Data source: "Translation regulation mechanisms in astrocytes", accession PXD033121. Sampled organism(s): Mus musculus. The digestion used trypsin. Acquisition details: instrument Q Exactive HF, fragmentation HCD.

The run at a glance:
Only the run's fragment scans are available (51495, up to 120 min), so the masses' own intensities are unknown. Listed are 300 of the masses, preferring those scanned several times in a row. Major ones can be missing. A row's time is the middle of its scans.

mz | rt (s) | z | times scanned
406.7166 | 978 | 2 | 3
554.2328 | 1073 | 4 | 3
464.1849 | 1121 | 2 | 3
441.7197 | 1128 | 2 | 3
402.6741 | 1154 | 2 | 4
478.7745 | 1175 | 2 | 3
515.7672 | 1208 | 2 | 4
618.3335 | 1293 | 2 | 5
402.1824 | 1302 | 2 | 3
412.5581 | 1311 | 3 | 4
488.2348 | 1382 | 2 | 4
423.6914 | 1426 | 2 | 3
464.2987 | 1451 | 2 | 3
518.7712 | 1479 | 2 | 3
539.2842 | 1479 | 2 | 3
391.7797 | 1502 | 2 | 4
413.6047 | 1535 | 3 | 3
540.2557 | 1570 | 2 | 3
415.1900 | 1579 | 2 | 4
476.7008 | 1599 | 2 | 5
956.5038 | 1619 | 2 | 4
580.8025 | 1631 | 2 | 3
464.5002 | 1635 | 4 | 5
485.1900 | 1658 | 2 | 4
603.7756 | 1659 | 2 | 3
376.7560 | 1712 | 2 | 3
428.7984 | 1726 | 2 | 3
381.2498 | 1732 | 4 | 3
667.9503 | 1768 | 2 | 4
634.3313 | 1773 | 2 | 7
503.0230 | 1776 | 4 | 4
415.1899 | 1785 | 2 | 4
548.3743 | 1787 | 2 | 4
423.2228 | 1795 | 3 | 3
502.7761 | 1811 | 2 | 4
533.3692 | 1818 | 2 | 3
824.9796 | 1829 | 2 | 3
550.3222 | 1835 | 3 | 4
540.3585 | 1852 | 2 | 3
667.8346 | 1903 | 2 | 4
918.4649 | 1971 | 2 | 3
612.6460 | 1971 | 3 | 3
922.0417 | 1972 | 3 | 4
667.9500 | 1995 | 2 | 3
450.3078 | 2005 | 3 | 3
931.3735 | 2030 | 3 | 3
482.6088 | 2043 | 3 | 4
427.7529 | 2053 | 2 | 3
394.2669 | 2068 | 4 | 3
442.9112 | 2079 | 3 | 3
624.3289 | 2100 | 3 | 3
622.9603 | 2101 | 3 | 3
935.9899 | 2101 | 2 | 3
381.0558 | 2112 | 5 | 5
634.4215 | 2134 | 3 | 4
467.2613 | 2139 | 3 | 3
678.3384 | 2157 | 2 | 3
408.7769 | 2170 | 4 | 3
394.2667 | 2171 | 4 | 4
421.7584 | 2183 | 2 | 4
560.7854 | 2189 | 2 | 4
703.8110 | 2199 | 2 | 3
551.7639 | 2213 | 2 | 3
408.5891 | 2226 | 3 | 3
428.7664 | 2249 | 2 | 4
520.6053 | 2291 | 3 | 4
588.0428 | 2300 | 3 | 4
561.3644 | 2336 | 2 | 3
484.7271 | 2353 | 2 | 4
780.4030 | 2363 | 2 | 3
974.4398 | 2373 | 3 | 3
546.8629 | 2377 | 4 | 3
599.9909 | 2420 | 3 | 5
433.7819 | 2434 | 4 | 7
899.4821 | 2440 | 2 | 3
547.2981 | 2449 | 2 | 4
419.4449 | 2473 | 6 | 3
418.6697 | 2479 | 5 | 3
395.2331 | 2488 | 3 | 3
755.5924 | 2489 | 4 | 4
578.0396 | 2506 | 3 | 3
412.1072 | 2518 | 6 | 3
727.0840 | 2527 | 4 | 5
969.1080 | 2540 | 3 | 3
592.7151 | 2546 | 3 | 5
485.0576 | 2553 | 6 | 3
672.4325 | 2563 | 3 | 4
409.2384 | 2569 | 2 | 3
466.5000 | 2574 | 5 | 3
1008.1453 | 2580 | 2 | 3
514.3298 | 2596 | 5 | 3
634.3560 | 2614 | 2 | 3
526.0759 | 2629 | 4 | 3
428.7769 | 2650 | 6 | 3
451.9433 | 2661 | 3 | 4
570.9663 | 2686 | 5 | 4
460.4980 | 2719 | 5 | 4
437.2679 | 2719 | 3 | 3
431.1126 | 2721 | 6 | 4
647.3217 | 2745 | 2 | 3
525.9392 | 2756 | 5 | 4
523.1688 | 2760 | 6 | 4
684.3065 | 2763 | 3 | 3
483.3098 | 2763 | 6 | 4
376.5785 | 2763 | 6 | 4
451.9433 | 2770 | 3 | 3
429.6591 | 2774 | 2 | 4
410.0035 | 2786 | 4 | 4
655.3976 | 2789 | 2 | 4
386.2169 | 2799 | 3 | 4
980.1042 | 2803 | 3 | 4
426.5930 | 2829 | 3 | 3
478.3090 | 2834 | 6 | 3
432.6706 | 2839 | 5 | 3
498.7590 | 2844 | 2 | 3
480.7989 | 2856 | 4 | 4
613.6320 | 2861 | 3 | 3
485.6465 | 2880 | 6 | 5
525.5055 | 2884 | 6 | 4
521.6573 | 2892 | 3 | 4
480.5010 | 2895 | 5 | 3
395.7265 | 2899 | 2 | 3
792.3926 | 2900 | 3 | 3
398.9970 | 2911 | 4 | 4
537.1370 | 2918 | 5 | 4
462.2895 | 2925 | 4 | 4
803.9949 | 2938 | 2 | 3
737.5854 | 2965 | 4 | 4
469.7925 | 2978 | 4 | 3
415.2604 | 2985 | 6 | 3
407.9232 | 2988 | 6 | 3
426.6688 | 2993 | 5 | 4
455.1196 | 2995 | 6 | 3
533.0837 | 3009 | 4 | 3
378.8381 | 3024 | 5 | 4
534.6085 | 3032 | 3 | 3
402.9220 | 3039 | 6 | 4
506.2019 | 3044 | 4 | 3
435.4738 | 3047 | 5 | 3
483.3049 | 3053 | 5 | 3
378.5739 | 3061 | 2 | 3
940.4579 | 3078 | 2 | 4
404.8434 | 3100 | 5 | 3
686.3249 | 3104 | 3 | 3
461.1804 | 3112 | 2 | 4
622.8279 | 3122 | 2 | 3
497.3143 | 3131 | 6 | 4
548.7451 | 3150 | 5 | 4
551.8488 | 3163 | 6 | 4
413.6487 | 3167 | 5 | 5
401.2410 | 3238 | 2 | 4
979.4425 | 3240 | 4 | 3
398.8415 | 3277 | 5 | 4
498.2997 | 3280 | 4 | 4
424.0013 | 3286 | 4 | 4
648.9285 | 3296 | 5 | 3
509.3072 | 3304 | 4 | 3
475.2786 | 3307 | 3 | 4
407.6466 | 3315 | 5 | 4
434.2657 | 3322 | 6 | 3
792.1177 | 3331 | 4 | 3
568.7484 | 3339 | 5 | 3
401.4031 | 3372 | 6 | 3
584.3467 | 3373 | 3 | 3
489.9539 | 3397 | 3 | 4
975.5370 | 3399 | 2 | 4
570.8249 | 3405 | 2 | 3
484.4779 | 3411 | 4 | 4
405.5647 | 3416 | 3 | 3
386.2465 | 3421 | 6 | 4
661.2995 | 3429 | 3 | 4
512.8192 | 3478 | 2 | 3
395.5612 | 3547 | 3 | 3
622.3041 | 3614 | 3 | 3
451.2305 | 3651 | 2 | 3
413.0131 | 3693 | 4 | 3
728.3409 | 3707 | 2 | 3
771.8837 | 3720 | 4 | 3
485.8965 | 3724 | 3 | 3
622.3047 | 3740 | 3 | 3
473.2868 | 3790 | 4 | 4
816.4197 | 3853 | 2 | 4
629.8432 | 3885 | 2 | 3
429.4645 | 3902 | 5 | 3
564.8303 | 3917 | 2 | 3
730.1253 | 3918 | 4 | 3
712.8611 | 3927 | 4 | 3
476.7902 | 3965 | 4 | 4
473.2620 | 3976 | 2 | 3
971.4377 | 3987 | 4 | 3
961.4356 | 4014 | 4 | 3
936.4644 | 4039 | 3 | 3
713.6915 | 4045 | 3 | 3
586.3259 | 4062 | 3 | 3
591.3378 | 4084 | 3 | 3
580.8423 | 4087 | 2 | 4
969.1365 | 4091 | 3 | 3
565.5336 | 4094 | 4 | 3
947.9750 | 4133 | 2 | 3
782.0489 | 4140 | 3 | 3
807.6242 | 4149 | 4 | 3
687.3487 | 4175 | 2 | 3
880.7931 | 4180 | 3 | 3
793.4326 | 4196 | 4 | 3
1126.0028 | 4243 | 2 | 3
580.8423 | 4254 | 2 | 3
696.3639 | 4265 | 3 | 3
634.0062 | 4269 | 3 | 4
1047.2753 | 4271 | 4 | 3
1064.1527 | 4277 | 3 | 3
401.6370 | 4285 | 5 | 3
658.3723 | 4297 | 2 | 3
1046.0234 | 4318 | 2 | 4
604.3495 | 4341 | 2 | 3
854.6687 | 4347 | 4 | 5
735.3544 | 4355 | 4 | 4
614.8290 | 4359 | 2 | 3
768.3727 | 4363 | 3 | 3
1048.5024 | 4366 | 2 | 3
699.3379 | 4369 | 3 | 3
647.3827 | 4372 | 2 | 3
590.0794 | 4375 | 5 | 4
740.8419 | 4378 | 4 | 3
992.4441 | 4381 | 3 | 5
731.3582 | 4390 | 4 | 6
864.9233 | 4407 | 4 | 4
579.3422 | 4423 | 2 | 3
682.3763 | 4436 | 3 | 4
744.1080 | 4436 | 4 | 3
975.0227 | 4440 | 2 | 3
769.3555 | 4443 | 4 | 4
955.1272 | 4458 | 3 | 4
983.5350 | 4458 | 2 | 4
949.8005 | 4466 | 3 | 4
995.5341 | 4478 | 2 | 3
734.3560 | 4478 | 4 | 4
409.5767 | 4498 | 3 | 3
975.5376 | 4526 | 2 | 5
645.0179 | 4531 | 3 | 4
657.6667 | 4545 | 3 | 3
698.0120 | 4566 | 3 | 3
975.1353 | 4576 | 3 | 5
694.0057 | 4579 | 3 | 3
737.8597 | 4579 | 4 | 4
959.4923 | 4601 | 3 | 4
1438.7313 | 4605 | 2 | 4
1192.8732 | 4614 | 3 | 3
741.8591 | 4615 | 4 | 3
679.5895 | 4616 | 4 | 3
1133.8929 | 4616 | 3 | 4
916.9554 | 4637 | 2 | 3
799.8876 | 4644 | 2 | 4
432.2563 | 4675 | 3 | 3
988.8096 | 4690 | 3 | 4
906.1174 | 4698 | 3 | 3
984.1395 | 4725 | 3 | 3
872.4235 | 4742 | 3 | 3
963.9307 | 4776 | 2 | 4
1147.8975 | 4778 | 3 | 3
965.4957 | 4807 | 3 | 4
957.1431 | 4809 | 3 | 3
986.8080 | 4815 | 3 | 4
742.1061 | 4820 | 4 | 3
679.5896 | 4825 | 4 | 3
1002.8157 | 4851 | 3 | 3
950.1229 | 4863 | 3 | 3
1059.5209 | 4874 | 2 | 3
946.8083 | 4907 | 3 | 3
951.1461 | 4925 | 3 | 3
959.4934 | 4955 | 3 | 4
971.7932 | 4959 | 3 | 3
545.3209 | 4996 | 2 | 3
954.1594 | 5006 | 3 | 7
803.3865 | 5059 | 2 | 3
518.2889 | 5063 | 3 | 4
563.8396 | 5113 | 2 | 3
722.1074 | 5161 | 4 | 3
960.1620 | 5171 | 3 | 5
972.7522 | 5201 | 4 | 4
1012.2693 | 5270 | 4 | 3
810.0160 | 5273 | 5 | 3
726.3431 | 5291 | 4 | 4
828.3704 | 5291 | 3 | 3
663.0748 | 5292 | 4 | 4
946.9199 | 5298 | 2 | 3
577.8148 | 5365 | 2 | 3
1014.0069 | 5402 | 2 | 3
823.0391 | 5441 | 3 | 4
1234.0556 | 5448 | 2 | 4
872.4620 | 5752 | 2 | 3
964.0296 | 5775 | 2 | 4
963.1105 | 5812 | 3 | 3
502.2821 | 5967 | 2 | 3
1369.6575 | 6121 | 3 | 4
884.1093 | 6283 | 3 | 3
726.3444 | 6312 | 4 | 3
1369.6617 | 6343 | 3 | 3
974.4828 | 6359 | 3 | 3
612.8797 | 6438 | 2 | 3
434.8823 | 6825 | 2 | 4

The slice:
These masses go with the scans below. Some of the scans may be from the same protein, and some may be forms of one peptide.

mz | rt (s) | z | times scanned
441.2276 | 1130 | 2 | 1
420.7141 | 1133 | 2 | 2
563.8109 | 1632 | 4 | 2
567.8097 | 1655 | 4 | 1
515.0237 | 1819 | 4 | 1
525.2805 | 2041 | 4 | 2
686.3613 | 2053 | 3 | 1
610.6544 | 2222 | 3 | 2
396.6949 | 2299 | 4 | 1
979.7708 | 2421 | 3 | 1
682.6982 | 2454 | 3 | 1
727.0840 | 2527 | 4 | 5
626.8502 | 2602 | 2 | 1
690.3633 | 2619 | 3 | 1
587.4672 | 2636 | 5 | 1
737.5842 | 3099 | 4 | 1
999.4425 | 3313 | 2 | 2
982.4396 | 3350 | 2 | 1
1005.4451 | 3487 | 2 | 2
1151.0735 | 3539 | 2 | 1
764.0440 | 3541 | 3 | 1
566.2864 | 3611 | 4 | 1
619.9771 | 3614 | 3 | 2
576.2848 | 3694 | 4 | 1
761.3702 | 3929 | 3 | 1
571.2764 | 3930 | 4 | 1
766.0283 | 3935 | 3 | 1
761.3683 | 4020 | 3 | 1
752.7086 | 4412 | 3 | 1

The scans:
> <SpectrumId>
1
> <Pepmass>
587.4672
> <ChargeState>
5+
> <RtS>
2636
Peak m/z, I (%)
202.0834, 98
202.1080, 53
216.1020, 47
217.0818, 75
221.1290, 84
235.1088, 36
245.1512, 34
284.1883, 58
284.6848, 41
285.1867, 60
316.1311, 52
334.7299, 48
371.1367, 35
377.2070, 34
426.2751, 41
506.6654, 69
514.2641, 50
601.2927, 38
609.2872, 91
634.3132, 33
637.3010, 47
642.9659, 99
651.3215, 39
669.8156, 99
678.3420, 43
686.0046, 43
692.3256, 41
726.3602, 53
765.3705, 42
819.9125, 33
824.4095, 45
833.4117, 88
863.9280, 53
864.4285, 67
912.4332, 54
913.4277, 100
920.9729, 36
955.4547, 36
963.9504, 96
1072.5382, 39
Explained peaks: 202.0834: b2 | 316.1311: WE internal | 371.1367: b3-NH3 | 377.2070: y3 | 514.2641: y4 | 601.2927: y10^2 | 609.2872: y15^3 | 642.9659: y16^3 | 651.3215: y5 | 669.8156: y11^2 | 726.3602: y12^2 | 765.3705: y6 | 824.4095: y14-H2O^2 | 833.4117: y14^2 | 913.4277: y15^2 | 963.9504: y16^2 | 1072.5382: y9
Best hit: SNWEAGNTFTC[Carbamidomethyl]S[Formyl]VLHEGLHNHHTEK - probable
From: Ig gamma-1 chain C region secreted form (Ighg1, P01868)

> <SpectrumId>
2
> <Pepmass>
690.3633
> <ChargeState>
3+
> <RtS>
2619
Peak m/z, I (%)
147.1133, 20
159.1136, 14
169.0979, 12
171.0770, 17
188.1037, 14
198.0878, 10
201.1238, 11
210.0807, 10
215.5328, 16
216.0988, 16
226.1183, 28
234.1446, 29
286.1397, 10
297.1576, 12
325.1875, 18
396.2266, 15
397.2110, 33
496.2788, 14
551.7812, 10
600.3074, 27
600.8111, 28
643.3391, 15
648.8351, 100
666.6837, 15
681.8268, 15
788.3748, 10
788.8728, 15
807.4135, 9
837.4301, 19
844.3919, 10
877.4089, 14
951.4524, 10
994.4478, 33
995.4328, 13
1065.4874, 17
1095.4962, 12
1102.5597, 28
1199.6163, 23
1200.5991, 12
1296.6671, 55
Explained peaks: 147.1133: y1 | 169.0979: b2 | 226.1183: PQ internal | 297.1576: b3 | 325.1875: PQV internal | 396.2266: b4 | 551.7812: y9^2 | 600.3074: y10^2 | 600.8111: y10^2 M+1 | 648.8351: y11^2 | 666.6837: y17^3 | 837.4301: y14^2 | 877.4089: y7 | 1102.5597: y9 | 1199.6163: y10 | 1296.6671: y11
Best hit: APQVYTIPPPKEQMAK[Formyl]DK - outside chance
From: Ig gamma-1 chain C region secreted form (Ighg1, P01868), if the peptide is right

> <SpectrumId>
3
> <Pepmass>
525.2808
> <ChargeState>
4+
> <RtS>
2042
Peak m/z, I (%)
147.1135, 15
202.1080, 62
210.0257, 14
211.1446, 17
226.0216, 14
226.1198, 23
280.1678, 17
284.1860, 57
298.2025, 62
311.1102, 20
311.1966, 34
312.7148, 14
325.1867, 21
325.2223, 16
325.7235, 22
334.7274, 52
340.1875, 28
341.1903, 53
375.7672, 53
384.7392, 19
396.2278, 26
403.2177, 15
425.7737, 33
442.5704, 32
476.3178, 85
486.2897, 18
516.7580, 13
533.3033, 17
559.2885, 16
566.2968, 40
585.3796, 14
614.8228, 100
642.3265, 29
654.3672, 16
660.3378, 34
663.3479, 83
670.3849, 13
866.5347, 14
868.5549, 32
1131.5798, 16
Explained peaks: 147.1135: y1 | 325.1867: PQV internal | 396.2278: b4 | 442.5704: y11^3 | 559.2885: b5 | 566.2968: y9^2 | 614.8228: y10^2 | 642.3265: b6-H2O | 660.3378: b6 | 663.3479: y11^2 | 1131.5798: y9
Best hit: APQVYTIPPPKEQM[Carbamidomethyl]AKDK - outside chance; alternatively APQVYTIPPPKEQMAKD[Carbamidomethyl]K - outside chance; alternatively APQVYTIPPPKE[Carbamidomethyl]QMAKDK - outside chance
From: Ig gamma-1 chain C region secreted form (Ighg1, P01868), if the peptide is right

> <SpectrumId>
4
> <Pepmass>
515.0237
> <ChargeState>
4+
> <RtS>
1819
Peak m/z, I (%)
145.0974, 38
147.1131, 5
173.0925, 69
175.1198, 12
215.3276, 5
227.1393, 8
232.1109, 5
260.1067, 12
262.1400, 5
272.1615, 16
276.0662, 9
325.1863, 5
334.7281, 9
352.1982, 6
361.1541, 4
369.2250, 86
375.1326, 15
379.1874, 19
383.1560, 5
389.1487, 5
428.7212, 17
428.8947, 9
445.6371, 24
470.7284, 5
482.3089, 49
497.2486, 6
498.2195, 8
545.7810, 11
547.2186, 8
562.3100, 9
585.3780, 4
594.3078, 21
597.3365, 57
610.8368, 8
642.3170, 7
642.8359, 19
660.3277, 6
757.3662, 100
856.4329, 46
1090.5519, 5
Explained peaks: 147.1131: y1 | 262.1400: y2 | 428.8947: y11^3 | 497.2486: y8^2 | 545.7810: y9^2 | 562.3100: y10-CH4SO^2 | 594.3078: y10^2 | 610.8368: y11-CH4SO^2 | 642.3170: b6-H2O | 642.8359: y11^2 | 660.3277: b6 | 1090.5519: y9
Best hit: APQVYTIPPPKEQM[Oxidation]AKDK - uncertain
From: Ig gamma-1 chain C region secreted form (Ighg1, P01868), if the peptide is right

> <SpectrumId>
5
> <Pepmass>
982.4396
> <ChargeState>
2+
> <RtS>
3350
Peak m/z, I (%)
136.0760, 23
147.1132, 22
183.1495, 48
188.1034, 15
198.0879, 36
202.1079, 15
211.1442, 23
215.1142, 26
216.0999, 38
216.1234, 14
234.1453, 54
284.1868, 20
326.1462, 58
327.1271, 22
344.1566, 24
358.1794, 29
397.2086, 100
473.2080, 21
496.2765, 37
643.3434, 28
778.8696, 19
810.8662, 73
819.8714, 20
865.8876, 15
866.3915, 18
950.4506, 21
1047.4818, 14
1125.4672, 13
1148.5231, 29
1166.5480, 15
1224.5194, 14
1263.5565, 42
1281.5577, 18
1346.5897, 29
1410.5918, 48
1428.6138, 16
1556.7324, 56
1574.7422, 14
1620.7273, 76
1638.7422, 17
Explained peaks: 136.0760: immonium Y | 147.1132: y1 | 183.1495: PI-CO internal | 188.1034: a2 | 198.0879: b2-H2O | 211.1442: PI internal | 216.0999: b2 | 234.1453: y2 | 326.1462: b3-H2O | 327.1271: b3-NH3 | 344.1566: b3 | 358.1794: PIM[Oxidation] internal | 397.2086: y3 | 473.2080: PIM[Oxidation]D internal | 496.2765: y4 | 643.3434: y5 | 778.8696: y14-CH4SO^2 | 810.8662: y14^2 | 865.8876: y15-H2O^2 | 866.3915: y15-NH3^2 | 1047.4818: y9 | 1148.5231: y10 | 1263.5565: y11 | 1346.5897: y12-CH4SO | 1410.5918: y12 | 1556.7324: y14-CH4SO | 1620.7273: y14
Best hit: NTQPIM[Oxidation]DTD[Dehydrated]GSYFVYSK - favoured
From: Ig gamma-1 chain C region secreted form (Ighg1, P01868) (or a close relative), if the peptide is right

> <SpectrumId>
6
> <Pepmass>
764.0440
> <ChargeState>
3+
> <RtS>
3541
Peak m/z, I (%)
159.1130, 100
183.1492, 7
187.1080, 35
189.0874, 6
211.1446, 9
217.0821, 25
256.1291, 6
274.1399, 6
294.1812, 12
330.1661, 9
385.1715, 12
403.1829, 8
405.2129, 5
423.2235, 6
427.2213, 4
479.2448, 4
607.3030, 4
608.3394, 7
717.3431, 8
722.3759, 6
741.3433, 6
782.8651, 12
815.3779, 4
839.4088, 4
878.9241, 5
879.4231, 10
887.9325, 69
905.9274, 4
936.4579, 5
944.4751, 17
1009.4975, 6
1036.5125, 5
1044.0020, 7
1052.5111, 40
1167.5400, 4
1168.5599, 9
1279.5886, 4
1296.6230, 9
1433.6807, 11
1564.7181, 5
Explained peaks: 159.1130: a2 | 183.1492: LP-CO internal | 187.1080: b2 | 189.0874: SE-CO internal | 211.1446: LP internal | 217.0821: SE internal | 256.1291: b3-H2O | 274.1399: b3 | 294.1812: y2 | 330.1661: SEL internal | 385.1715: b4-H2O | 403.1829: b4 | 405.2129: y3-H2O | 423.2235: y3 | 427.2213: SELP internal | 479.2448: PIMH internal | 607.3030: PIMHQ internal | 608.3394: y5 | 717.3431: y11^2 | 722.3759: y6 | 782.8651: y12^2 | 839.4088: y13^2 | 878.9241: y14-H2O^2 | 879.4231: y14-NH3^2 | 887.9325: y14^2 | 944.4751: y15^2 | 1036.5125: y8-NH3 | 1044.0020: y17-NH3^2 | 1052.5111: y17^2 | 1168.5599: y9 | 1279.5886: y10-NH3 | 1296.6230: y10 | 1433.6807: y11 | 1564.7181: y12
Best hit: SVSELPIMHQDW[Dioxidation]LNGKEFK - probable
From: Ig gamma-1 chain C region secreted form (Ighg1, P01868)

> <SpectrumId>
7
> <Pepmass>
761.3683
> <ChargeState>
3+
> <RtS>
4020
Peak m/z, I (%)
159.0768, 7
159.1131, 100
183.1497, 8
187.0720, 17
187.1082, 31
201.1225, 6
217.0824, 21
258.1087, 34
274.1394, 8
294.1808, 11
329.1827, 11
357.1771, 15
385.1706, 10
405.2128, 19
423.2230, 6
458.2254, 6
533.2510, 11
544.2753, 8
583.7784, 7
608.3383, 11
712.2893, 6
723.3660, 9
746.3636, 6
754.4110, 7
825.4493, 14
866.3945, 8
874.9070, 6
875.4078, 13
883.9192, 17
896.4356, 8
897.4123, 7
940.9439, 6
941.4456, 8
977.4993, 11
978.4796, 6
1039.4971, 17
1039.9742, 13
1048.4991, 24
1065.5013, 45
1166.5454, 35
Explained peaks: 159.1131: a2 | 187.1082: b2 | 217.0824: SE internal | 274.1394: b3 | 294.1808: y2 | 385.1706: b4-H2O | 405.2128: y3-H2O | 423.2230: y3 | 608.3383: y5 | 866.3945: b15^2 | 874.9070: y14-H2O^2 | 875.4078: y14-NH3^2 | 883.9192: y14^2 | 1039.4971: y17-H2O^2 | 1039.9742: y17-NH3^2 | 1048.4991: y17^2
Best hit: SVSELPIMHQDWLNGKEFK with an aluminium ion in place of three protons (+23.958 Da); the site is not settled - uncertain
From: Ig gamma-1 chain C region secreted form (Ighg1, P01868), if the peptide is right

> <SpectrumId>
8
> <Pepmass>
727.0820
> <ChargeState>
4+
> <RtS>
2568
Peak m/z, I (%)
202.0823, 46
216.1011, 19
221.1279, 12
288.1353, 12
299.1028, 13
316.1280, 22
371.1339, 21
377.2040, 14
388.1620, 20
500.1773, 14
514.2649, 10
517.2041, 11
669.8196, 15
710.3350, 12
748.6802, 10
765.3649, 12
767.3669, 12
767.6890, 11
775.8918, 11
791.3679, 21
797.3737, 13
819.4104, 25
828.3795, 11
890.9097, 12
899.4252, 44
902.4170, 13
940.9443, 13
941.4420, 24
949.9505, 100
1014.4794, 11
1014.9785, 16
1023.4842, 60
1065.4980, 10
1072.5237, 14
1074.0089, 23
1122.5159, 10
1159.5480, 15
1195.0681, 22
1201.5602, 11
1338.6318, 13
Relative to scan 1, the neutral mass is about 28.00 Da lighter. The peaks in common include that scan's b2, y3, y4, y6, y9 and y11^2. Moved by the same mass, divided by the ion's charge: scan 1's y14^2 to 819.4104, y15^2 to 899.4252, y16^2 to 949.9505.
Explained peaks: 202.0823: b2 | 288.1353: WE-CO internal | 316.1280: WE internal | 371.1339: b3-NH3 | 377.2040: y3 | 388.1620: b3 | 500.1773: b4-NH3 | 514.2649: y4 | 517.2041: b4 | 669.8196: y11^2 | 765.3649: y6 | 775.8918: y13^2 | 819.4104: y14^2 | 890.9097: y15-NH3^2 | 899.4252: y15^2 | 902.4170: y7 | 940.9443: y16-H2O^2 | 941.4420: y16-NH3^2 | 949.9505: y16^2 | 1014.4794: y17-H2O^2 | 1014.9785: y17-NH3^2 | 1023.4842: y17^2 | 1065.4980: y18-NH3^2 | 1072.5237: y9 | 1074.0089: y18^2 | 1122.5159: y19-NH3^2 | 1159.5480: y20^2 | 1195.0681: y21^2 | 1338.6318: y11
Best hit: SNWEAGNTFTC[Carbamidomethyl]SVLHEGLHNHHTEK - secure
From: Ig gamma-1 chain C region secreted form (Ighg1, P01868)

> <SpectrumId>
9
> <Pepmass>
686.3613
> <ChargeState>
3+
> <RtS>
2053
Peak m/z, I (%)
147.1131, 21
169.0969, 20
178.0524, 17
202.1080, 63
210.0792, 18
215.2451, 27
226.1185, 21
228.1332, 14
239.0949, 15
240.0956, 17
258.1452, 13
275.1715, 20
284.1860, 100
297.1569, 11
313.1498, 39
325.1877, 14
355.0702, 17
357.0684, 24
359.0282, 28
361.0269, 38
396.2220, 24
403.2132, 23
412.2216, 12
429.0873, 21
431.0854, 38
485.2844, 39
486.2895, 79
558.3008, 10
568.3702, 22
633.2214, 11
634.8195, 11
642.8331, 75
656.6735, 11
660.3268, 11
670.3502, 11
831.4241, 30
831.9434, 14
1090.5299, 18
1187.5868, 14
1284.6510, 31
Explained peaks: 147.1131: y1 | 169.0969: b2 | 297.1569: b3 | 325.1877: PQV internal | 396.2220: b4 | 642.8331: y11^2 | 660.3268: b6 | 831.4241: y14^2 | 1090.5299: y9 | 1187.5868: y10 | 1284.6510: y11
Best hit: APQVYTIPPPKEQM[Oxidation]AKDK - uncertain
From: Ig gamma-1 chain C region secreted form (Ighg1, P01868), if the peptide is right

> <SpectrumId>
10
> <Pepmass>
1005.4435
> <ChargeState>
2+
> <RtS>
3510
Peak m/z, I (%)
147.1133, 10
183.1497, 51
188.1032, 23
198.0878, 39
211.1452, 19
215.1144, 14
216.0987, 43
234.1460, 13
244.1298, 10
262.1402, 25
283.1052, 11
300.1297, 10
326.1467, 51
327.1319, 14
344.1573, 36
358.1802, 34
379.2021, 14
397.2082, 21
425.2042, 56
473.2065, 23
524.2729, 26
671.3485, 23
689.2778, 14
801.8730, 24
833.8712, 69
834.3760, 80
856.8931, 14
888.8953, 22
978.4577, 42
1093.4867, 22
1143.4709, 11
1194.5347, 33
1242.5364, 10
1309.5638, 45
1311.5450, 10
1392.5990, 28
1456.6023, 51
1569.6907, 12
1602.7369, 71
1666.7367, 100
Explained peaks: 147.1133: y1 | 183.1497: PI-CO internal | 188.1032: a2 | 198.0878: b2-H2O | 211.1452: PI internal | 216.0987: b2 | 244.1298: y2-H2O | 262.1402: y2 | 326.1467: b3-H2O | 327.1319: b3-NH3 | 344.1573: b3 | 358.1802: PIM[Oxidation] internal | 425.2042: y3 | 473.2065: PIM[Oxidation]D internal | 524.2729: y4 | 671.3485: y5 | 801.8730: y14-CH4SO^2 | 833.8712: y14^2 | 834.3760: y14^2 M+1 | 888.8953: y15-H2O^2 | 978.4577: y8 | 1093.4867: y9 | 1194.5347: y10 | 1309.5638: y11 | 1392.5990: y12-CH4SO | 1456.6023: y12 | 1569.6907: y13 | 1602.7369: y14-CH4SO | 1666.7367: y14
Best hit: NTQPIM[Oxidation]DTDGSYFVYS[Formyl]K - probable
From: Ig gamma-1 chain C region secreted form (Ighg1, P01868) (or a close relative)

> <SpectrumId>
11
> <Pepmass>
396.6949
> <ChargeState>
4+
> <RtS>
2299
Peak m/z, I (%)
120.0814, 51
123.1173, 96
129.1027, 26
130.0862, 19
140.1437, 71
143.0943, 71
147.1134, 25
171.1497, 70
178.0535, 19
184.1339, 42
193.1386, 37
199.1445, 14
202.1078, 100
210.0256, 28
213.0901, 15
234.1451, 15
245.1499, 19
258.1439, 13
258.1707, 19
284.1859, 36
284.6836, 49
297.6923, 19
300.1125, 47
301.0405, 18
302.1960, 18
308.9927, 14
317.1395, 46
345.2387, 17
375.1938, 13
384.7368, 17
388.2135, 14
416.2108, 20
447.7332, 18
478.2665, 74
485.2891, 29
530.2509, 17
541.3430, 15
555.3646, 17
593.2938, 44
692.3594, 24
Explained peaks: 120.0814: immonium F | 129.1027: y1-H2O | 130.0862: y1-NH3 | 147.1134: y1 | 300.1125: y2 | 317.1395: b2 | 388.2135: a3 | 416.2108: b3 | 530.2509: b4
Best hit: C[Carbamidomethyl]RVNSAAFPAPIEK with an aluminium ion in place of three protons (+23.958 Da); the site is not settled - uncertain
From: Ig gamma-1 chain C region secreted form (Ighg1, P01868), if the peptide is right

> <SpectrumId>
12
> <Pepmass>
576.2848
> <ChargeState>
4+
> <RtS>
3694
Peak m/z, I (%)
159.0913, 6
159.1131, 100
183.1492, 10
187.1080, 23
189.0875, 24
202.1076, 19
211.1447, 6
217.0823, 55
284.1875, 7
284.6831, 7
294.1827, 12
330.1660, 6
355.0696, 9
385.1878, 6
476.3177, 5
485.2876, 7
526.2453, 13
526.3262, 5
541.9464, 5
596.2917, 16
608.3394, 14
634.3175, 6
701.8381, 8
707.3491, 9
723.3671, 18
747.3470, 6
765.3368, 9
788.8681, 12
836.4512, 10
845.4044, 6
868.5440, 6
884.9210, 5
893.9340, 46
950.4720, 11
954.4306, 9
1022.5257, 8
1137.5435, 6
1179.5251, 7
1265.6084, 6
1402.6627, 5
Explained peaks: no ion series assigned
Best hit: no confident match

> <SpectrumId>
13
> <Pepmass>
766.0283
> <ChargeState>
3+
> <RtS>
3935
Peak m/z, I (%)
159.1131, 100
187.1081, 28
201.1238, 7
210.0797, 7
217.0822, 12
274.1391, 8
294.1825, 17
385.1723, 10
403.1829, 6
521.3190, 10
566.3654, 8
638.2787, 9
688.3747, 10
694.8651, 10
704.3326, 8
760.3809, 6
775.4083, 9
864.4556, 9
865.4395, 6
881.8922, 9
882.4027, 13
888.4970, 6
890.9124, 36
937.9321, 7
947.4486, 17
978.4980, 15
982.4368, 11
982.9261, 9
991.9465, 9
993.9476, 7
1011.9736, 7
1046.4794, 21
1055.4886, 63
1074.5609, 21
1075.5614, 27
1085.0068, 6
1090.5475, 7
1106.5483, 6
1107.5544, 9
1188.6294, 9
Explained peaks: 159.1131: a2 | 187.1081: b2 | 217.0822: SE internal | 274.1391: b3 | 294.1825: y2 | 385.1723: b4-H2O | 403.1829: b4 | 638.2787: b11^2 | 881.8922: y14-H2O^2 | 882.4027: y14-NH3^2 | 890.9124: y14^2 | 947.4486: y15^2 | 1011.9736: y16^2 | 1046.4794: y17-H2O^2 | 1055.4886: y17^2
Best hit: SVSELPIMHQDWLNGKEFK with a calcium ion in place of two protons (+37.947 Da); the site is not settled - uncertain
From: Ig gamma-1 chain C region secreted form (Ighg1, P01868), if the peptide is right

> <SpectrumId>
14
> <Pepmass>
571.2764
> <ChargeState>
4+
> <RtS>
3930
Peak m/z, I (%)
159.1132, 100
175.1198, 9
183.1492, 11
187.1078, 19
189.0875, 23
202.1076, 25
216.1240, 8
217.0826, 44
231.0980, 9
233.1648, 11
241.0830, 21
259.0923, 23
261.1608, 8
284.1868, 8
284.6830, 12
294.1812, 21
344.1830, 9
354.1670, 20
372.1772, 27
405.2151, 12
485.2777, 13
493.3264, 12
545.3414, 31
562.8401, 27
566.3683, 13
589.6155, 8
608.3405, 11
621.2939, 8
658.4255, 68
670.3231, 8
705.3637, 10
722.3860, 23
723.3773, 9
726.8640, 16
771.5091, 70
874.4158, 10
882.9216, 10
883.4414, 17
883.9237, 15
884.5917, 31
Explained peaks: 159.1132: a2 | 187.1078: b2 | 294.1812: y2 | 405.2151: y3-H2O | 589.6155: y14^3 | 608.3405: y5 | 670.3231: y16^3 | 705.3637: y6-NH3 | 722.3860: y6 | 883.9237: y14^2
Best hit: SVSELPIMHQDWLNGKEFK with an aluminium ion in place of three protons (+23.958 Da); the site is not settled - uncertain
From: Ig gamma-1 chain C region secreted form (Ighg1, P01868), if the peptide is right

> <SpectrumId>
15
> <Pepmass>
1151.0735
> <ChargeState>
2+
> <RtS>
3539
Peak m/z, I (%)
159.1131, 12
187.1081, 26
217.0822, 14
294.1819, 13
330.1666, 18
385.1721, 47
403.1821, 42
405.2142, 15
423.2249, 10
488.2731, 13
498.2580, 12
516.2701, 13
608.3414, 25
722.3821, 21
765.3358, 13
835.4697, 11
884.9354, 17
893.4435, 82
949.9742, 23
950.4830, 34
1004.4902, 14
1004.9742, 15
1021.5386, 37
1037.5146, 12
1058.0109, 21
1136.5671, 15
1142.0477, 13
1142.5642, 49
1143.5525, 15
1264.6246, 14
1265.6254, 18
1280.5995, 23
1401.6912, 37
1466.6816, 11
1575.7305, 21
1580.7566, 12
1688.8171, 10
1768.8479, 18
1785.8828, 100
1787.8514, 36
Explained peaks: no ion series assigned
Best hit: no peptide assigned

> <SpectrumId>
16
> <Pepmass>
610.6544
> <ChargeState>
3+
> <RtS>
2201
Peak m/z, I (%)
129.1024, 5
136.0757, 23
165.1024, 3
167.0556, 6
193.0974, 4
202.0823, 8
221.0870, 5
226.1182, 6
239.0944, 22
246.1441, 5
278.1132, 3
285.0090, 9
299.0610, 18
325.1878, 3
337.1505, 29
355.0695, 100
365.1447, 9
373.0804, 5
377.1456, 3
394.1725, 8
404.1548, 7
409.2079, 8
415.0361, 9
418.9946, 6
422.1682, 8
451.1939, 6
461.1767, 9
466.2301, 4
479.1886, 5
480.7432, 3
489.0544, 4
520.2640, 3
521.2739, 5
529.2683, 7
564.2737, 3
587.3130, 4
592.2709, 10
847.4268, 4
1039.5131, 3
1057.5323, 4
Explained peaks: 129.1024: y1-H2O | 136.0757: immonium Y | 480.7432: y8^2 | 520.2640: y9-H2O^2 | 529.2683: y9^2 | 847.4268: y7 | 1039.5131: y9-H2O | 1057.5323: y9
Best hit: APQVYTIPP[Oxidation]PKEQM[Oxidation]AK - outside chance
From: Ig gamma-1 chain C region secreted form (Ighg1, P01868), if the peptide is right

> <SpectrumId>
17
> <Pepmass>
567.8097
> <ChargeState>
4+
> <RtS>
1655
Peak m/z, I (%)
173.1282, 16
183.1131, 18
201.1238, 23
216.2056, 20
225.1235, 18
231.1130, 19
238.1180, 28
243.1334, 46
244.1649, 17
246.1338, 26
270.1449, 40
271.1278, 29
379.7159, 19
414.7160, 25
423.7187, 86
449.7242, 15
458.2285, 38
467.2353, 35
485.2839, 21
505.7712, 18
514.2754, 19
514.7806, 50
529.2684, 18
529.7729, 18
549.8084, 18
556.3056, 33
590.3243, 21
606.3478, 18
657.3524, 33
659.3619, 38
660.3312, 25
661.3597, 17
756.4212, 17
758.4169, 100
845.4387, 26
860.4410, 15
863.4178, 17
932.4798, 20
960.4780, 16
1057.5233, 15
Explained peaks: 201.1238: y2-NH3 | 529.2684: y9^2 | 529.7729: y9^2 M+1 | 549.8084: b10^2 | 606.3478: b11^2 | 863.4178: y7 | 960.4780: y8 | 1057.5233: y9
Best hit: GRPKAPQVYTIPPPKEQM[Dioxidation]AK - outside chance
From: Ig gamma-1 chain C region secreted form (Ighg1, P01868), if the peptide is right

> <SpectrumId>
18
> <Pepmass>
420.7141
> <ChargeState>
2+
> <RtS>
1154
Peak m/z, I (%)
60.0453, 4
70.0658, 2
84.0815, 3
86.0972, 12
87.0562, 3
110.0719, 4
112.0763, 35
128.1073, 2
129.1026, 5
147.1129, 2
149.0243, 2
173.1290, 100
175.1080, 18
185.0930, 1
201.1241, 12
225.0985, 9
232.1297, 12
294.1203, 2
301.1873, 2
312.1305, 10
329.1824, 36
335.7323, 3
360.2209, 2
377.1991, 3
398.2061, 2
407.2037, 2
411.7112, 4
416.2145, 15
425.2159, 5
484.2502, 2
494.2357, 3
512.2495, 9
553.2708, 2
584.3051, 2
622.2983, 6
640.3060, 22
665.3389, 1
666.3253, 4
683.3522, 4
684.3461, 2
Explained peaks: no ion series assigned
Best hit: no peptide assigned

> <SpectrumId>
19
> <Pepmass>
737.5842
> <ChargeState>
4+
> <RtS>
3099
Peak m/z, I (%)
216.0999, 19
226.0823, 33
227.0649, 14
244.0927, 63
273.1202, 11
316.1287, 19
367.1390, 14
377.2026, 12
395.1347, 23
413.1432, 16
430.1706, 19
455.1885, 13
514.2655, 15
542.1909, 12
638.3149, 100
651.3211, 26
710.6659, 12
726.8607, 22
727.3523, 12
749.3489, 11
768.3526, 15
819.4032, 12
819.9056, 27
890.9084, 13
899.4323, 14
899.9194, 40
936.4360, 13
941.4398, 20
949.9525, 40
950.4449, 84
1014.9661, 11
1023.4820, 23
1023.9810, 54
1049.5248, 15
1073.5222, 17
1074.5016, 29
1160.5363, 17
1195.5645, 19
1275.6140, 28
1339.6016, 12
Explained peaks: 216.0999: a2 | 226.0823: b2-H2O | 227.0649: b2-NH3 | 244.0927: b2 | 273.1202: GNT internal | 377.2026: y3 | 413.1432: b3-NH3 | 430.1706: b3 | 514.2655: y4 | 542.1909: b4-NH3 | 651.3211: y5 | 819.4032: y14^2 | 890.9084: y15-NH3^2 | 899.4323: y15^2 | 941.4398: y16-NH3^2 | 949.9525: y16^2 | 1014.9661: y17-NH3^2 | 1023.4820: y17^2 | 1023.9810: y17^2 M+1
Best hit: [Acetyl]-SNWEAGNTFTC[Carbamidomethyl]SVLHEGLHNHHTEK - outside chance
From: Ig gamma-1 chain C region secreted form (Ighg1, P01868), if the peptide is right

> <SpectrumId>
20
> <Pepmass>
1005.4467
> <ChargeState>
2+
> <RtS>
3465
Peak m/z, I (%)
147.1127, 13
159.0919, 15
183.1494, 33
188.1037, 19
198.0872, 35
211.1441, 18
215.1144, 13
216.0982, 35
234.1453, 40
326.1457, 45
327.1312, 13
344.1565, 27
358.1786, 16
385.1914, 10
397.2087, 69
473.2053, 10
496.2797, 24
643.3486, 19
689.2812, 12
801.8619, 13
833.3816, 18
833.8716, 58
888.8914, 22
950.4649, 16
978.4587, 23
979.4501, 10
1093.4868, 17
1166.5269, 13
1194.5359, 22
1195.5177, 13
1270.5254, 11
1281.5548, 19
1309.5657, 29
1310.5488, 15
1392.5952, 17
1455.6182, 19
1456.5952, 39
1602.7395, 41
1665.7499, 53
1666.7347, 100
The same precursor as scan 10. A modification may sit on another residue here, which would move the fragments between the two sites. The peaks in common include scan 10's y1, y8, y9, y10, y11, y12, y14 and y14^2.
Explained peaks: 147.1127: y1 | 183.1494: PI-CO internal | 188.1037: a2 | 198.0872: b2-H2O | 211.1441: PI internal | 216.0982: b2 | 234.1453: y2 | 326.1457: b3-H2O | 327.1312: b3-NH3 | 344.1565: b3 | 358.1786: PIM[Oxidation] internal | 397.2087: y3 | 473.2053: PIM[Oxidation]D internal | 496.2797: y4 | 643.3486: y5 | 689.2812: PIM[Oxidation]DTD internal | 833.8716: y14^2 | 888.8914: y15-H2O^2 | 978.4587: y8 | 1093.4868: y9 | 1194.5359: y10 | 1309.5657: y11 | 1392.5952: y12-CH4SO | 1456.5952: y12 | 1602.7395: y14-CH4SO | 1666.7347: y14
Best hit: NTQPIM[Oxidation]DTDGS[Formyl]YFVYSK - probable
From: Ig gamma-1 chain C region secreted form (Ighg1, P01868) (or a close relative)

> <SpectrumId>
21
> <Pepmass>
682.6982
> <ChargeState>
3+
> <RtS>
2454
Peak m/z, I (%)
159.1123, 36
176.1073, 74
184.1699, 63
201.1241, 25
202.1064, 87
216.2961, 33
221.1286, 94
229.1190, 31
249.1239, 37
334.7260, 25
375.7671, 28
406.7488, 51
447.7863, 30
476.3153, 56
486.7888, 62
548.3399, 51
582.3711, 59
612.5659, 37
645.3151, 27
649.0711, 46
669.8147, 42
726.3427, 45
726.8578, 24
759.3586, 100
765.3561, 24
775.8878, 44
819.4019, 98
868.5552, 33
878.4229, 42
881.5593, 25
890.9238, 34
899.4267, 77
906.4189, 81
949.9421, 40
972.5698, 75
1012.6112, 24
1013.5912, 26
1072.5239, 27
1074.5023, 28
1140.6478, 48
Explained peaks: 486.7888: y8^2 | 726.8578: b13-H2O^2 | 759.3586: b7 | 878.4229: a8 | 906.4189: b8 | 972.5698: y8 | 1074.5023: b10 | 1140.6478: y10
Best hit: C[Carbamidomethyl]RVNSAAFPAPIE[Carbamidomethyl]KTISK - outside chance; alternatively C[Carbamidomethyl]RVNSAAFPAPIEK[Carbamidomethyl]TISK - outside chance
From: Ig gamma-1 chain C region secreted form (Ighg1, P01868), if the peptide is right

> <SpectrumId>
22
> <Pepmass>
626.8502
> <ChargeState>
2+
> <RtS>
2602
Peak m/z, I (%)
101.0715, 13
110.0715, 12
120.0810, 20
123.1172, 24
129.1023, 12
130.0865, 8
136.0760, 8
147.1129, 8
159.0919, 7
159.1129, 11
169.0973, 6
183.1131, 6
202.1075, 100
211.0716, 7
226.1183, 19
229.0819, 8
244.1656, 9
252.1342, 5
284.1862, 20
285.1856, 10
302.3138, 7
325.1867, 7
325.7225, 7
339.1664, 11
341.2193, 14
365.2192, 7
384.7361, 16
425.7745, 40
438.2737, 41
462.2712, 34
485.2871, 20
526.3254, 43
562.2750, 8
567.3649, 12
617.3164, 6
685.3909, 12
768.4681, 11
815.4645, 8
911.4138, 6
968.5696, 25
Explained peaks: 101.0715: immonium Q | 129.1023: y1-H2O | 130.0865: y1-NH3 | 136.0760: immonium Y | 147.1129: y1 | 183.1131: a2 | 244.1656: y2 | 339.1664: b3 | 341.2193: y3 | 438.2737: y4 | 815.4645: y7
Best hit: [Acetyl]-APQVYTIPPPK - favoured
From: Ig gamma-1 chain C region secreted form (Ighg1, P01868), if the peptide is right

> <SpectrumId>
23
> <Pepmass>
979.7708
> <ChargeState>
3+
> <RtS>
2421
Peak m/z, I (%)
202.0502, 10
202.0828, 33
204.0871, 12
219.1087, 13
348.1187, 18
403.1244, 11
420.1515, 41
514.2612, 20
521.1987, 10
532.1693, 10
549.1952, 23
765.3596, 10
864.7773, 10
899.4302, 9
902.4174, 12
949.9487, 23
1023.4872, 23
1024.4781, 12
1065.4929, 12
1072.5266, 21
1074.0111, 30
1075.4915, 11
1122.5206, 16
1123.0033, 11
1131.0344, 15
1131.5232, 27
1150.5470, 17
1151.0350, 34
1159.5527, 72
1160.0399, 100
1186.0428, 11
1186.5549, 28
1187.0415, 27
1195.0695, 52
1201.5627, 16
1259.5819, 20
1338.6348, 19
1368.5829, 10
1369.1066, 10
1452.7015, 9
Against scan 8, this peptide measures about 31.99 Da heavier. Recurring here: that scan's y9, y11, y15^2, y16^2, y17^2, y18^2, y20^2 and y21^2. Shifted by that mass: that scan's b3 to 420.1515, b4 to 549.1952.
Explained peaks: 202.0828: b2 | 348.1187: W[Dioxidation]E internal | 403.1244: b3-NH3 | 420.1515: b3 | 514.2612: y4 | 521.1987: a4 | 532.1693: b4-NH3 | 549.1952: b4 | 765.3596: y6 | 899.4302: y15^2 | 902.4174: y7 | 949.9487: y16^2 | 1023.4872: y17^2 | 1065.4929: y18-NH3^2 | 1072.5266: y9 | 1074.0111: y18^2 | 1122.5206: y19-NH3^2 | 1131.0344: y19^2 | 1150.5470: y20-H2O^2 | 1151.0350: y20-NH3^2 | 1159.5527: y20^2 | 1186.0428: y21-H2O^2 | 1186.5549: y21-NH3^2 | 1195.0695: y21^2 | 1201.5627: y10 | 1259.5819: y22^2 | 1338.6348: y11
Best hit: SNW[Dioxidation]EAGNTFTC[Carbamidomethyl]SVLHEGLHNHHTEK - probable
From: Ig gamma-1 chain C region secreted form (Ighg1, P01868)

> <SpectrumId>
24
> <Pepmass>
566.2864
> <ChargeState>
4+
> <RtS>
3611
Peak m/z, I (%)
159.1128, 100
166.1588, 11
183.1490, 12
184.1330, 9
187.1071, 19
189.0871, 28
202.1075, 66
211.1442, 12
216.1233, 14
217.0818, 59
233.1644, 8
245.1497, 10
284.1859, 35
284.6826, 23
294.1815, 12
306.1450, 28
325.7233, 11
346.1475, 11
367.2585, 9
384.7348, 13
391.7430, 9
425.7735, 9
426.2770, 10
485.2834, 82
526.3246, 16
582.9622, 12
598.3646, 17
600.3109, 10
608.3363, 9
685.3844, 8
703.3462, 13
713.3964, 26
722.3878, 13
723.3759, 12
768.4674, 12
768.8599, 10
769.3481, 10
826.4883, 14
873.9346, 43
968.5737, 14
Explained peaks: 159.1128: a2 | 187.1071: b2 | 294.1815: y2 | 582.9622: y14^3 | 608.3363: y5 | 703.3462: y11^2 | 722.3878: y6 | 768.8599: y12^2 | 873.9346: y14^2
Best hit: SVSELPIMHQDW[Trp->Kynurenin]LNGKEFK - outside chance
From: Ig gamma-1 chain C region secreted form (Ighg1, P01868), if the peptide is right

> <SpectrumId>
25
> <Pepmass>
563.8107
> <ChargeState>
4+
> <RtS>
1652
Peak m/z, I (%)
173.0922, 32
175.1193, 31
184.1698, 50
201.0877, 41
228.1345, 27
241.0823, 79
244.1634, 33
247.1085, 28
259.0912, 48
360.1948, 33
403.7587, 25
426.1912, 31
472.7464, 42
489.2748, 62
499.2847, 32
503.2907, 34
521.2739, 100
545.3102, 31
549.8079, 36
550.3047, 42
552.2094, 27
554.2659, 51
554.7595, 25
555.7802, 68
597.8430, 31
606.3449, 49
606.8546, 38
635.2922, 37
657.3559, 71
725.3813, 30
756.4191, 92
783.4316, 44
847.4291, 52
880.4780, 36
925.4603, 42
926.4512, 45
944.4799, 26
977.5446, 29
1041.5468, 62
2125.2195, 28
Explained peaks: 472.7464: y8^2 | 489.2748: y9-CH4SO^2 | 499.2847: b9^2 | 521.2739: y9^2 | 549.8079: b10^2 | 550.3047: b10^2 M+1 | 597.8430: b11-NH3^2 | 606.3449: b11^2 | 783.4316: y7-CH4SO | 847.4291: y7 | 944.4799: y8 | 977.5446: y9-CH4SO | 1041.5468: y9
Best hit: GRPKAPQVYTIPPPKEQM[Oxidation]AK - uncertain
From: Ig gamma-1 chain C region secreted form (Ighg1, P01868), if the peptide is right

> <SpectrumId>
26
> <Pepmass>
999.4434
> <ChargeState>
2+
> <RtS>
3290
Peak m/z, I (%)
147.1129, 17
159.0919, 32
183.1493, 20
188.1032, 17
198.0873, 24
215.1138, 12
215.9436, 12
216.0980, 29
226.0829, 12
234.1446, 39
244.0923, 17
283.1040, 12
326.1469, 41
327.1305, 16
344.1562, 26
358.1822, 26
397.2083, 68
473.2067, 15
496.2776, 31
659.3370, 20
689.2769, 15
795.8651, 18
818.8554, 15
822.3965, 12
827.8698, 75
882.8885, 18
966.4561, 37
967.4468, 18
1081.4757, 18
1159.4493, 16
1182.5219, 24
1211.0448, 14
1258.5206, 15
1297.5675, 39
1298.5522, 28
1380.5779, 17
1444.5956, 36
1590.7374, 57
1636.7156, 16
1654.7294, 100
Explained peaks: 147.1129: y1 | 188.1032: a2 | 198.0873: b2-H2O | 216.0980: b2 | 234.1446: y2 | 326.1469: b3-H2O | 327.1305: b3-NH3 | 344.1562: b3 | 397.2083: y3 | 496.2776: y4 | 827.8698: y14^2 | 882.8885: y15-H2O^2 | 1444.5956: y12 | 1636.7156: y14-H2O | 1654.7294: y14
Best hit: NTQPIM[Dioxidation]DTDGSYFVYSK - outside chance
From: Ig gamma-1 chain C region secreted form (Ighg1, P01868) (or a close relative), if the peptide is right

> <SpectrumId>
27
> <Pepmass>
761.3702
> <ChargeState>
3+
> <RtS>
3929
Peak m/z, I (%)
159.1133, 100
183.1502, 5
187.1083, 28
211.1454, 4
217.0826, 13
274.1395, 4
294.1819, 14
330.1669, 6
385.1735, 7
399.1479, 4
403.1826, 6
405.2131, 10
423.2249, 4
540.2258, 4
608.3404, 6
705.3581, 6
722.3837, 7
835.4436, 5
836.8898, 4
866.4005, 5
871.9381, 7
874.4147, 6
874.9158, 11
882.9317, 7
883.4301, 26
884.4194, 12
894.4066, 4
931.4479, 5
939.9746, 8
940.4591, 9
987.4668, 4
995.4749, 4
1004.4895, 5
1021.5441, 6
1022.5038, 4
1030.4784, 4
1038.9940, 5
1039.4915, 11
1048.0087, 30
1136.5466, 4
Explained peaks: no ion series assigned
Best hit: unassigned

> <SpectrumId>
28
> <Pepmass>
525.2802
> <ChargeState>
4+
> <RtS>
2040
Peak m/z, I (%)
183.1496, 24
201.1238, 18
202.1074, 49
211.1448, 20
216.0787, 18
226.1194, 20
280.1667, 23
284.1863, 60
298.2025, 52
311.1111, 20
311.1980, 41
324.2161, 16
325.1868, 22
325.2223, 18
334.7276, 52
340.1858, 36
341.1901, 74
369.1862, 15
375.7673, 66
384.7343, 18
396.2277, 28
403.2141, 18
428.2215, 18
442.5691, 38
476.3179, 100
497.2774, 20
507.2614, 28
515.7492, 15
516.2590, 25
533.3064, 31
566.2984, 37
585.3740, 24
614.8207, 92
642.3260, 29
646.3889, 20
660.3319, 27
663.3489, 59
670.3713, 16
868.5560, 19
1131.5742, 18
Explained peaks: 325.1868: PQV internal | 396.2277: b4 | 442.5691: y11^3 | 516.2590: QM[Carbamidomethyl]AK internal | 566.2984: y9^2 | 614.8207: y10^2 | 642.3260: b6-H2O | 660.3319: b6 | 663.3489: y11^2 | 1131.5742: y9
Best hit: APQVYTIPPPKEQM[Carbamidomethyl]AKDK - outside chance; alternatively APQVYTIPPPKEQMAKD[Carbamidomethyl]K - outside chance; alternatively APQVYTIPPPKE[Carbamidomethyl]QMAKDK - outside chance
From: Ig gamma-1 chain C region secreted form (Ighg1, P01868), if the peptide is right

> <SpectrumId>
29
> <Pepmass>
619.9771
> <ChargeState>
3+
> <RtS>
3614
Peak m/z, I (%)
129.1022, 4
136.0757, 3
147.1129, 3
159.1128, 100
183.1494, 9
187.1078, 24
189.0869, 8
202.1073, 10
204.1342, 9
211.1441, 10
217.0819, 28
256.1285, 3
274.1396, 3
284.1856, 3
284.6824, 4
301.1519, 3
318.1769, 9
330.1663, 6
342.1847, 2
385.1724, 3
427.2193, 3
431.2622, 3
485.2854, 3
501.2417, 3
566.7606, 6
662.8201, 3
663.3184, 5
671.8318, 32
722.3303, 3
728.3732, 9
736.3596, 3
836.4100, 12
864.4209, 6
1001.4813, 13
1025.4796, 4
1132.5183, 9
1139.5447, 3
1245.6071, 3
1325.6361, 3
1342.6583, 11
Against scan 6, the neutral mass is about 432.20 Da lighter. Shared peaks include scan 6's b2 and b3. Shifted by that mass, divided by the ion's charge: that scan's y9 to 736.3596 (y6 here), y10 to 864.4209 (y7 here), y11 to 1001.4813 (y8 here), y11^2 to 501.2417 (y8^2 here), y12 to 1132.5183 (y9 here).
Explained peaks: 129.1022: y1-H2O | 147.1129: y1 | 159.1128: a2 | 183.1494: LP-CO internal | 187.1078: b2 | 189.0869: SE-CO internal | 204.1342: y2 | 211.1441: LP internal | 217.0819: SE internal | 256.1285: b3-H2O | 274.1396: b3 | 301.1519: y3-NH3 | 318.1769: y3 | 330.1663: SEL internal | 342.1847: PIM internal | 385.1724: b4-H2O | 427.2193: SELP internal | 431.2622: y4 | 501.2417: y8^2 | 566.7606: y9^2 | 662.8201: y11-H2O^2 | 663.3184: y11-NH3^2 | 671.8318: y11^2 | 722.3303: PIMHQD internal | 728.3732: y12^2 | 736.3596: y6 | 836.4100: y14^2 | 864.4209: y7 | 1001.4813: y8 | 1132.5183: y9 | 1245.6071: y10 | 1325.6361: y11-NH3 | 1342.6583: y11
Best hit: SVSELPIMHQDW[Trp->Kynurenin]LNGK - probable
From: Ig gamma-1 chain C region secreted form (Ighg1, P01868)

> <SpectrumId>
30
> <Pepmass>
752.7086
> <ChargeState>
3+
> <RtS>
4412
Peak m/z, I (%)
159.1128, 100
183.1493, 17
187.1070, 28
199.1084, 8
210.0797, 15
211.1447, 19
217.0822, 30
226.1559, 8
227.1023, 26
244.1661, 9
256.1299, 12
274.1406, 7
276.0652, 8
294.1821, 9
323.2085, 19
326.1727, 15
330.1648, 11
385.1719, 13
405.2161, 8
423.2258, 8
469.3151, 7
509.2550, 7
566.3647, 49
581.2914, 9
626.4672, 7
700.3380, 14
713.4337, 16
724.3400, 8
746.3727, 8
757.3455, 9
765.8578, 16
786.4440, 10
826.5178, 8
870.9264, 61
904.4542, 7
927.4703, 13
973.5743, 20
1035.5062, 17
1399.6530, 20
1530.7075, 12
Explained peaks: 159.1128: a2 | 183.1493: LP-CO internal | 187.1070: b2 | 211.1447: LP internal | 217.0822: SE internal | 256.1299: b3-H2O | 274.1406: b3 | 294.1821: y2 | 330.1648: SEL internal | 385.1719: b4-H2O | 405.2161: y3-H2O | 423.2258: y3 | 700.3380: y11^2 | 757.3455: y12-NH3^2 | 765.8578: y12^2 | 870.9264: y14^2 | 927.4703: y15^2 | 1035.5062: y17^2 | 1530.7075: y12
Best hit: SVSELPIMHQD[Dehydrated]W[Oxidation]LNGKEFK - outside chance; alternatively SVSELPIMH[Oxidation]QD[Dehydrated]WLNGKEFK - outside chance
From: Ig gamma-1 chain C region secreted form (Ighg1, P01868), if the peptide is right

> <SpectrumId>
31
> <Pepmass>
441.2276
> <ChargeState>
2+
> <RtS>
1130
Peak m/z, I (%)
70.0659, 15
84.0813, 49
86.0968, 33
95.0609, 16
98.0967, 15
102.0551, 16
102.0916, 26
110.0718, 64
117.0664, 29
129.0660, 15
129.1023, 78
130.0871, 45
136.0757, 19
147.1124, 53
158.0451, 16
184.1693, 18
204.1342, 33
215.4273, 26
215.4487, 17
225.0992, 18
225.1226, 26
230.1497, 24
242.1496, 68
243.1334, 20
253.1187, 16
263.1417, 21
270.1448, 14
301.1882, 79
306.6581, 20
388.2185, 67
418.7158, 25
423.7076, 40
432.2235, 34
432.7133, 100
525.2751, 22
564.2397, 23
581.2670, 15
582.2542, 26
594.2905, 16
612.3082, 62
Explained peaks: 70.0659: immonium P | 84.0813: immonium K-NH3 | 110.0718: immonium H | 129.1023: y1-H2O | 130.0871: y1-NH3 | 147.1124: y1 | 204.1342: y2 | 225.0992: SH internal | 242.1496: a3 | 263.1417: y5^2 | 270.1448: b3 | 301.1882: y3 | 306.6581: y6^2 | 388.2185: y4 | 432.2235: precursor-H2O^2 | 432.7133: precursor-NH3^2 | 525.2751: y5 | 581.2670: b6 | 612.3082: y6
Best hit: TPASHSPGK - secure
From: Microtubule-associated tumor suppressor candidate 2 homolog (Mtus2, Q3UHD3)

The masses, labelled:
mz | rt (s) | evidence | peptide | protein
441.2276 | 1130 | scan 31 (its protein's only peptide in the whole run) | TPASHSPGK | Mtus2 (rests on one peptide)
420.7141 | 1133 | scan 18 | not assigned | -
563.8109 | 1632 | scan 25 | GRPKAPQVYTIPPPKEQM[Oxidation]AK (only a guess) | Ighg1, if the peptide is right
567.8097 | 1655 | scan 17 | GRPKAPQVYTIPPPKEQM[Dioxidation]AK (only a guess) | Ighg1, if the peptide is right
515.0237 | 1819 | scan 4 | APQVYTIPPPKEQM[Oxidation]AKDK (only a guess) | Ighg1, if the peptide is right
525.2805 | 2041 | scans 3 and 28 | APQVYTIPPPKEQM[Carbamidomethyl]AKDK (only a guess) | Ighg1, if the peptide is right
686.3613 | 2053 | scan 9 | APQVYTIPPPKEQM[Oxidation]AKDK (only a guess) | Ighg1, if the peptide is right
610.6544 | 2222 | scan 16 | APQVYTIPP[Oxidation]PKEQM[Oxidation]AK (only a guess) | Ighg1, if the peptide is right
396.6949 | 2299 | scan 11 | C[Carbamidomethyl]RVNSAAFPAPIEK with an aluminium ion in place of three protons (+23.958 Da); the site is not settled (only a guess) | Ighg1, if the peptide is right
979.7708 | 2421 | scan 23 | SNW[Dioxidation]EAGNTFTC[Carbamidomethyl]SVLHEGLHNHHTEK | Ighg1
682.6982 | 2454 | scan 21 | C[Carbamidomethyl]RVNSAAFPAPIE[Carbamidomethyl]KTISK (only a guess) | Ighg1, if the peptide is right
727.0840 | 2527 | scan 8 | SNWEAGNTFTC[Carbamidomethyl]SVLHEGLHNHHTEK | Ighg1
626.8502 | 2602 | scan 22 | [Acetyl]-APQVYTIPPPK (uncertain) | Ighg1, if the peptide is right
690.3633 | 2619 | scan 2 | APQVYTIPPPKEQMAK[Formyl]DK (only a guess) | Ighg1, if the peptide is right
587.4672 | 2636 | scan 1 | SNWEAGNTFTC[Carbamidomethyl]S[Formyl]VLHEGLHNHHTEK | Ighg1
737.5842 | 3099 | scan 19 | [Acetyl]-SNWEAGNTFTC[Carbamidomethyl]SVLHEGLHNHHTEK (only a guess) | Ighg1, if the peptide is right
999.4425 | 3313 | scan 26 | NTQPIM[Dioxidation]DTDGSYFVYSK (only a guess) | Ighg1 (or a close relative), if the peptide is right
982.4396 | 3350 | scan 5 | NTQPIM[Oxidation]DTD[Dehydrated]GSYFVYSK (uncertain) | Ighg1 (or a close relative), if the peptide is right
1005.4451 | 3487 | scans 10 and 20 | NTQPIM[Oxidation]DTDGSYFVYS[Formyl]K | Ighg1 (or a close relative)
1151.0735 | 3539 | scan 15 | not assigned | -
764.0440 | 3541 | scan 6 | SVSELPIMHQDW[Dioxidation]LNGKEFK | Ighg1
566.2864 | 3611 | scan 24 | SVSELPIMHQDW[Trp->Kynurenin]LNGKEFK (only a guess) | Ighg1, if the peptide is right
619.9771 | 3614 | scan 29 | SVSELPIMHQDW[Trp->Kynurenin]LNGK | Ighg1
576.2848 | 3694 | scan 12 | not assigned | -
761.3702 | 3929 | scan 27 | not assigned | -
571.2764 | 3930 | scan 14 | SVSELPIMHQDWLNGKEFK, carrying an aluminium ion in place of three protons (+23.958 Da) at an undetermined site (only a guess) | Ighg1, if the peptide is right
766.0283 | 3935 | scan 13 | SVSELPIMHQDWLNGKEFK with a calcium ion in place of two protons (+37.947 Da); the site is not settled (only a guess) | Ighg1, if the peptide is right
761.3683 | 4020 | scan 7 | SVSELPIMHQDWLNGKEFK and an aluminium ion in place of three protons (+23.958 Da), position not fixed by the fragments (only a guess) | Ighg1, if the peptide is right
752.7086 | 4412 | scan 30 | SVSELPIMHQD[Dehydrated]W[Oxidation]LNGKEFK (only a guess) | Ighg1, if the peptide is right

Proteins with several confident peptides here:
- Scans 1, 6, 8, 10, 20, 23 and 29: 4 peptides of Ig gamma-1 chain C region secreted form (Ighg1, P01868). These scans cover residues 179-197, 270-286 and 292-316 of its 324 residues. 1 of the peptides could also come from a close relative. Scans 2, 3, 4, 5, 7, 9, 11, 13, 14, 16, 17, 19, 21, 22, 24, 25, 26, 28 and 30 may belong here too.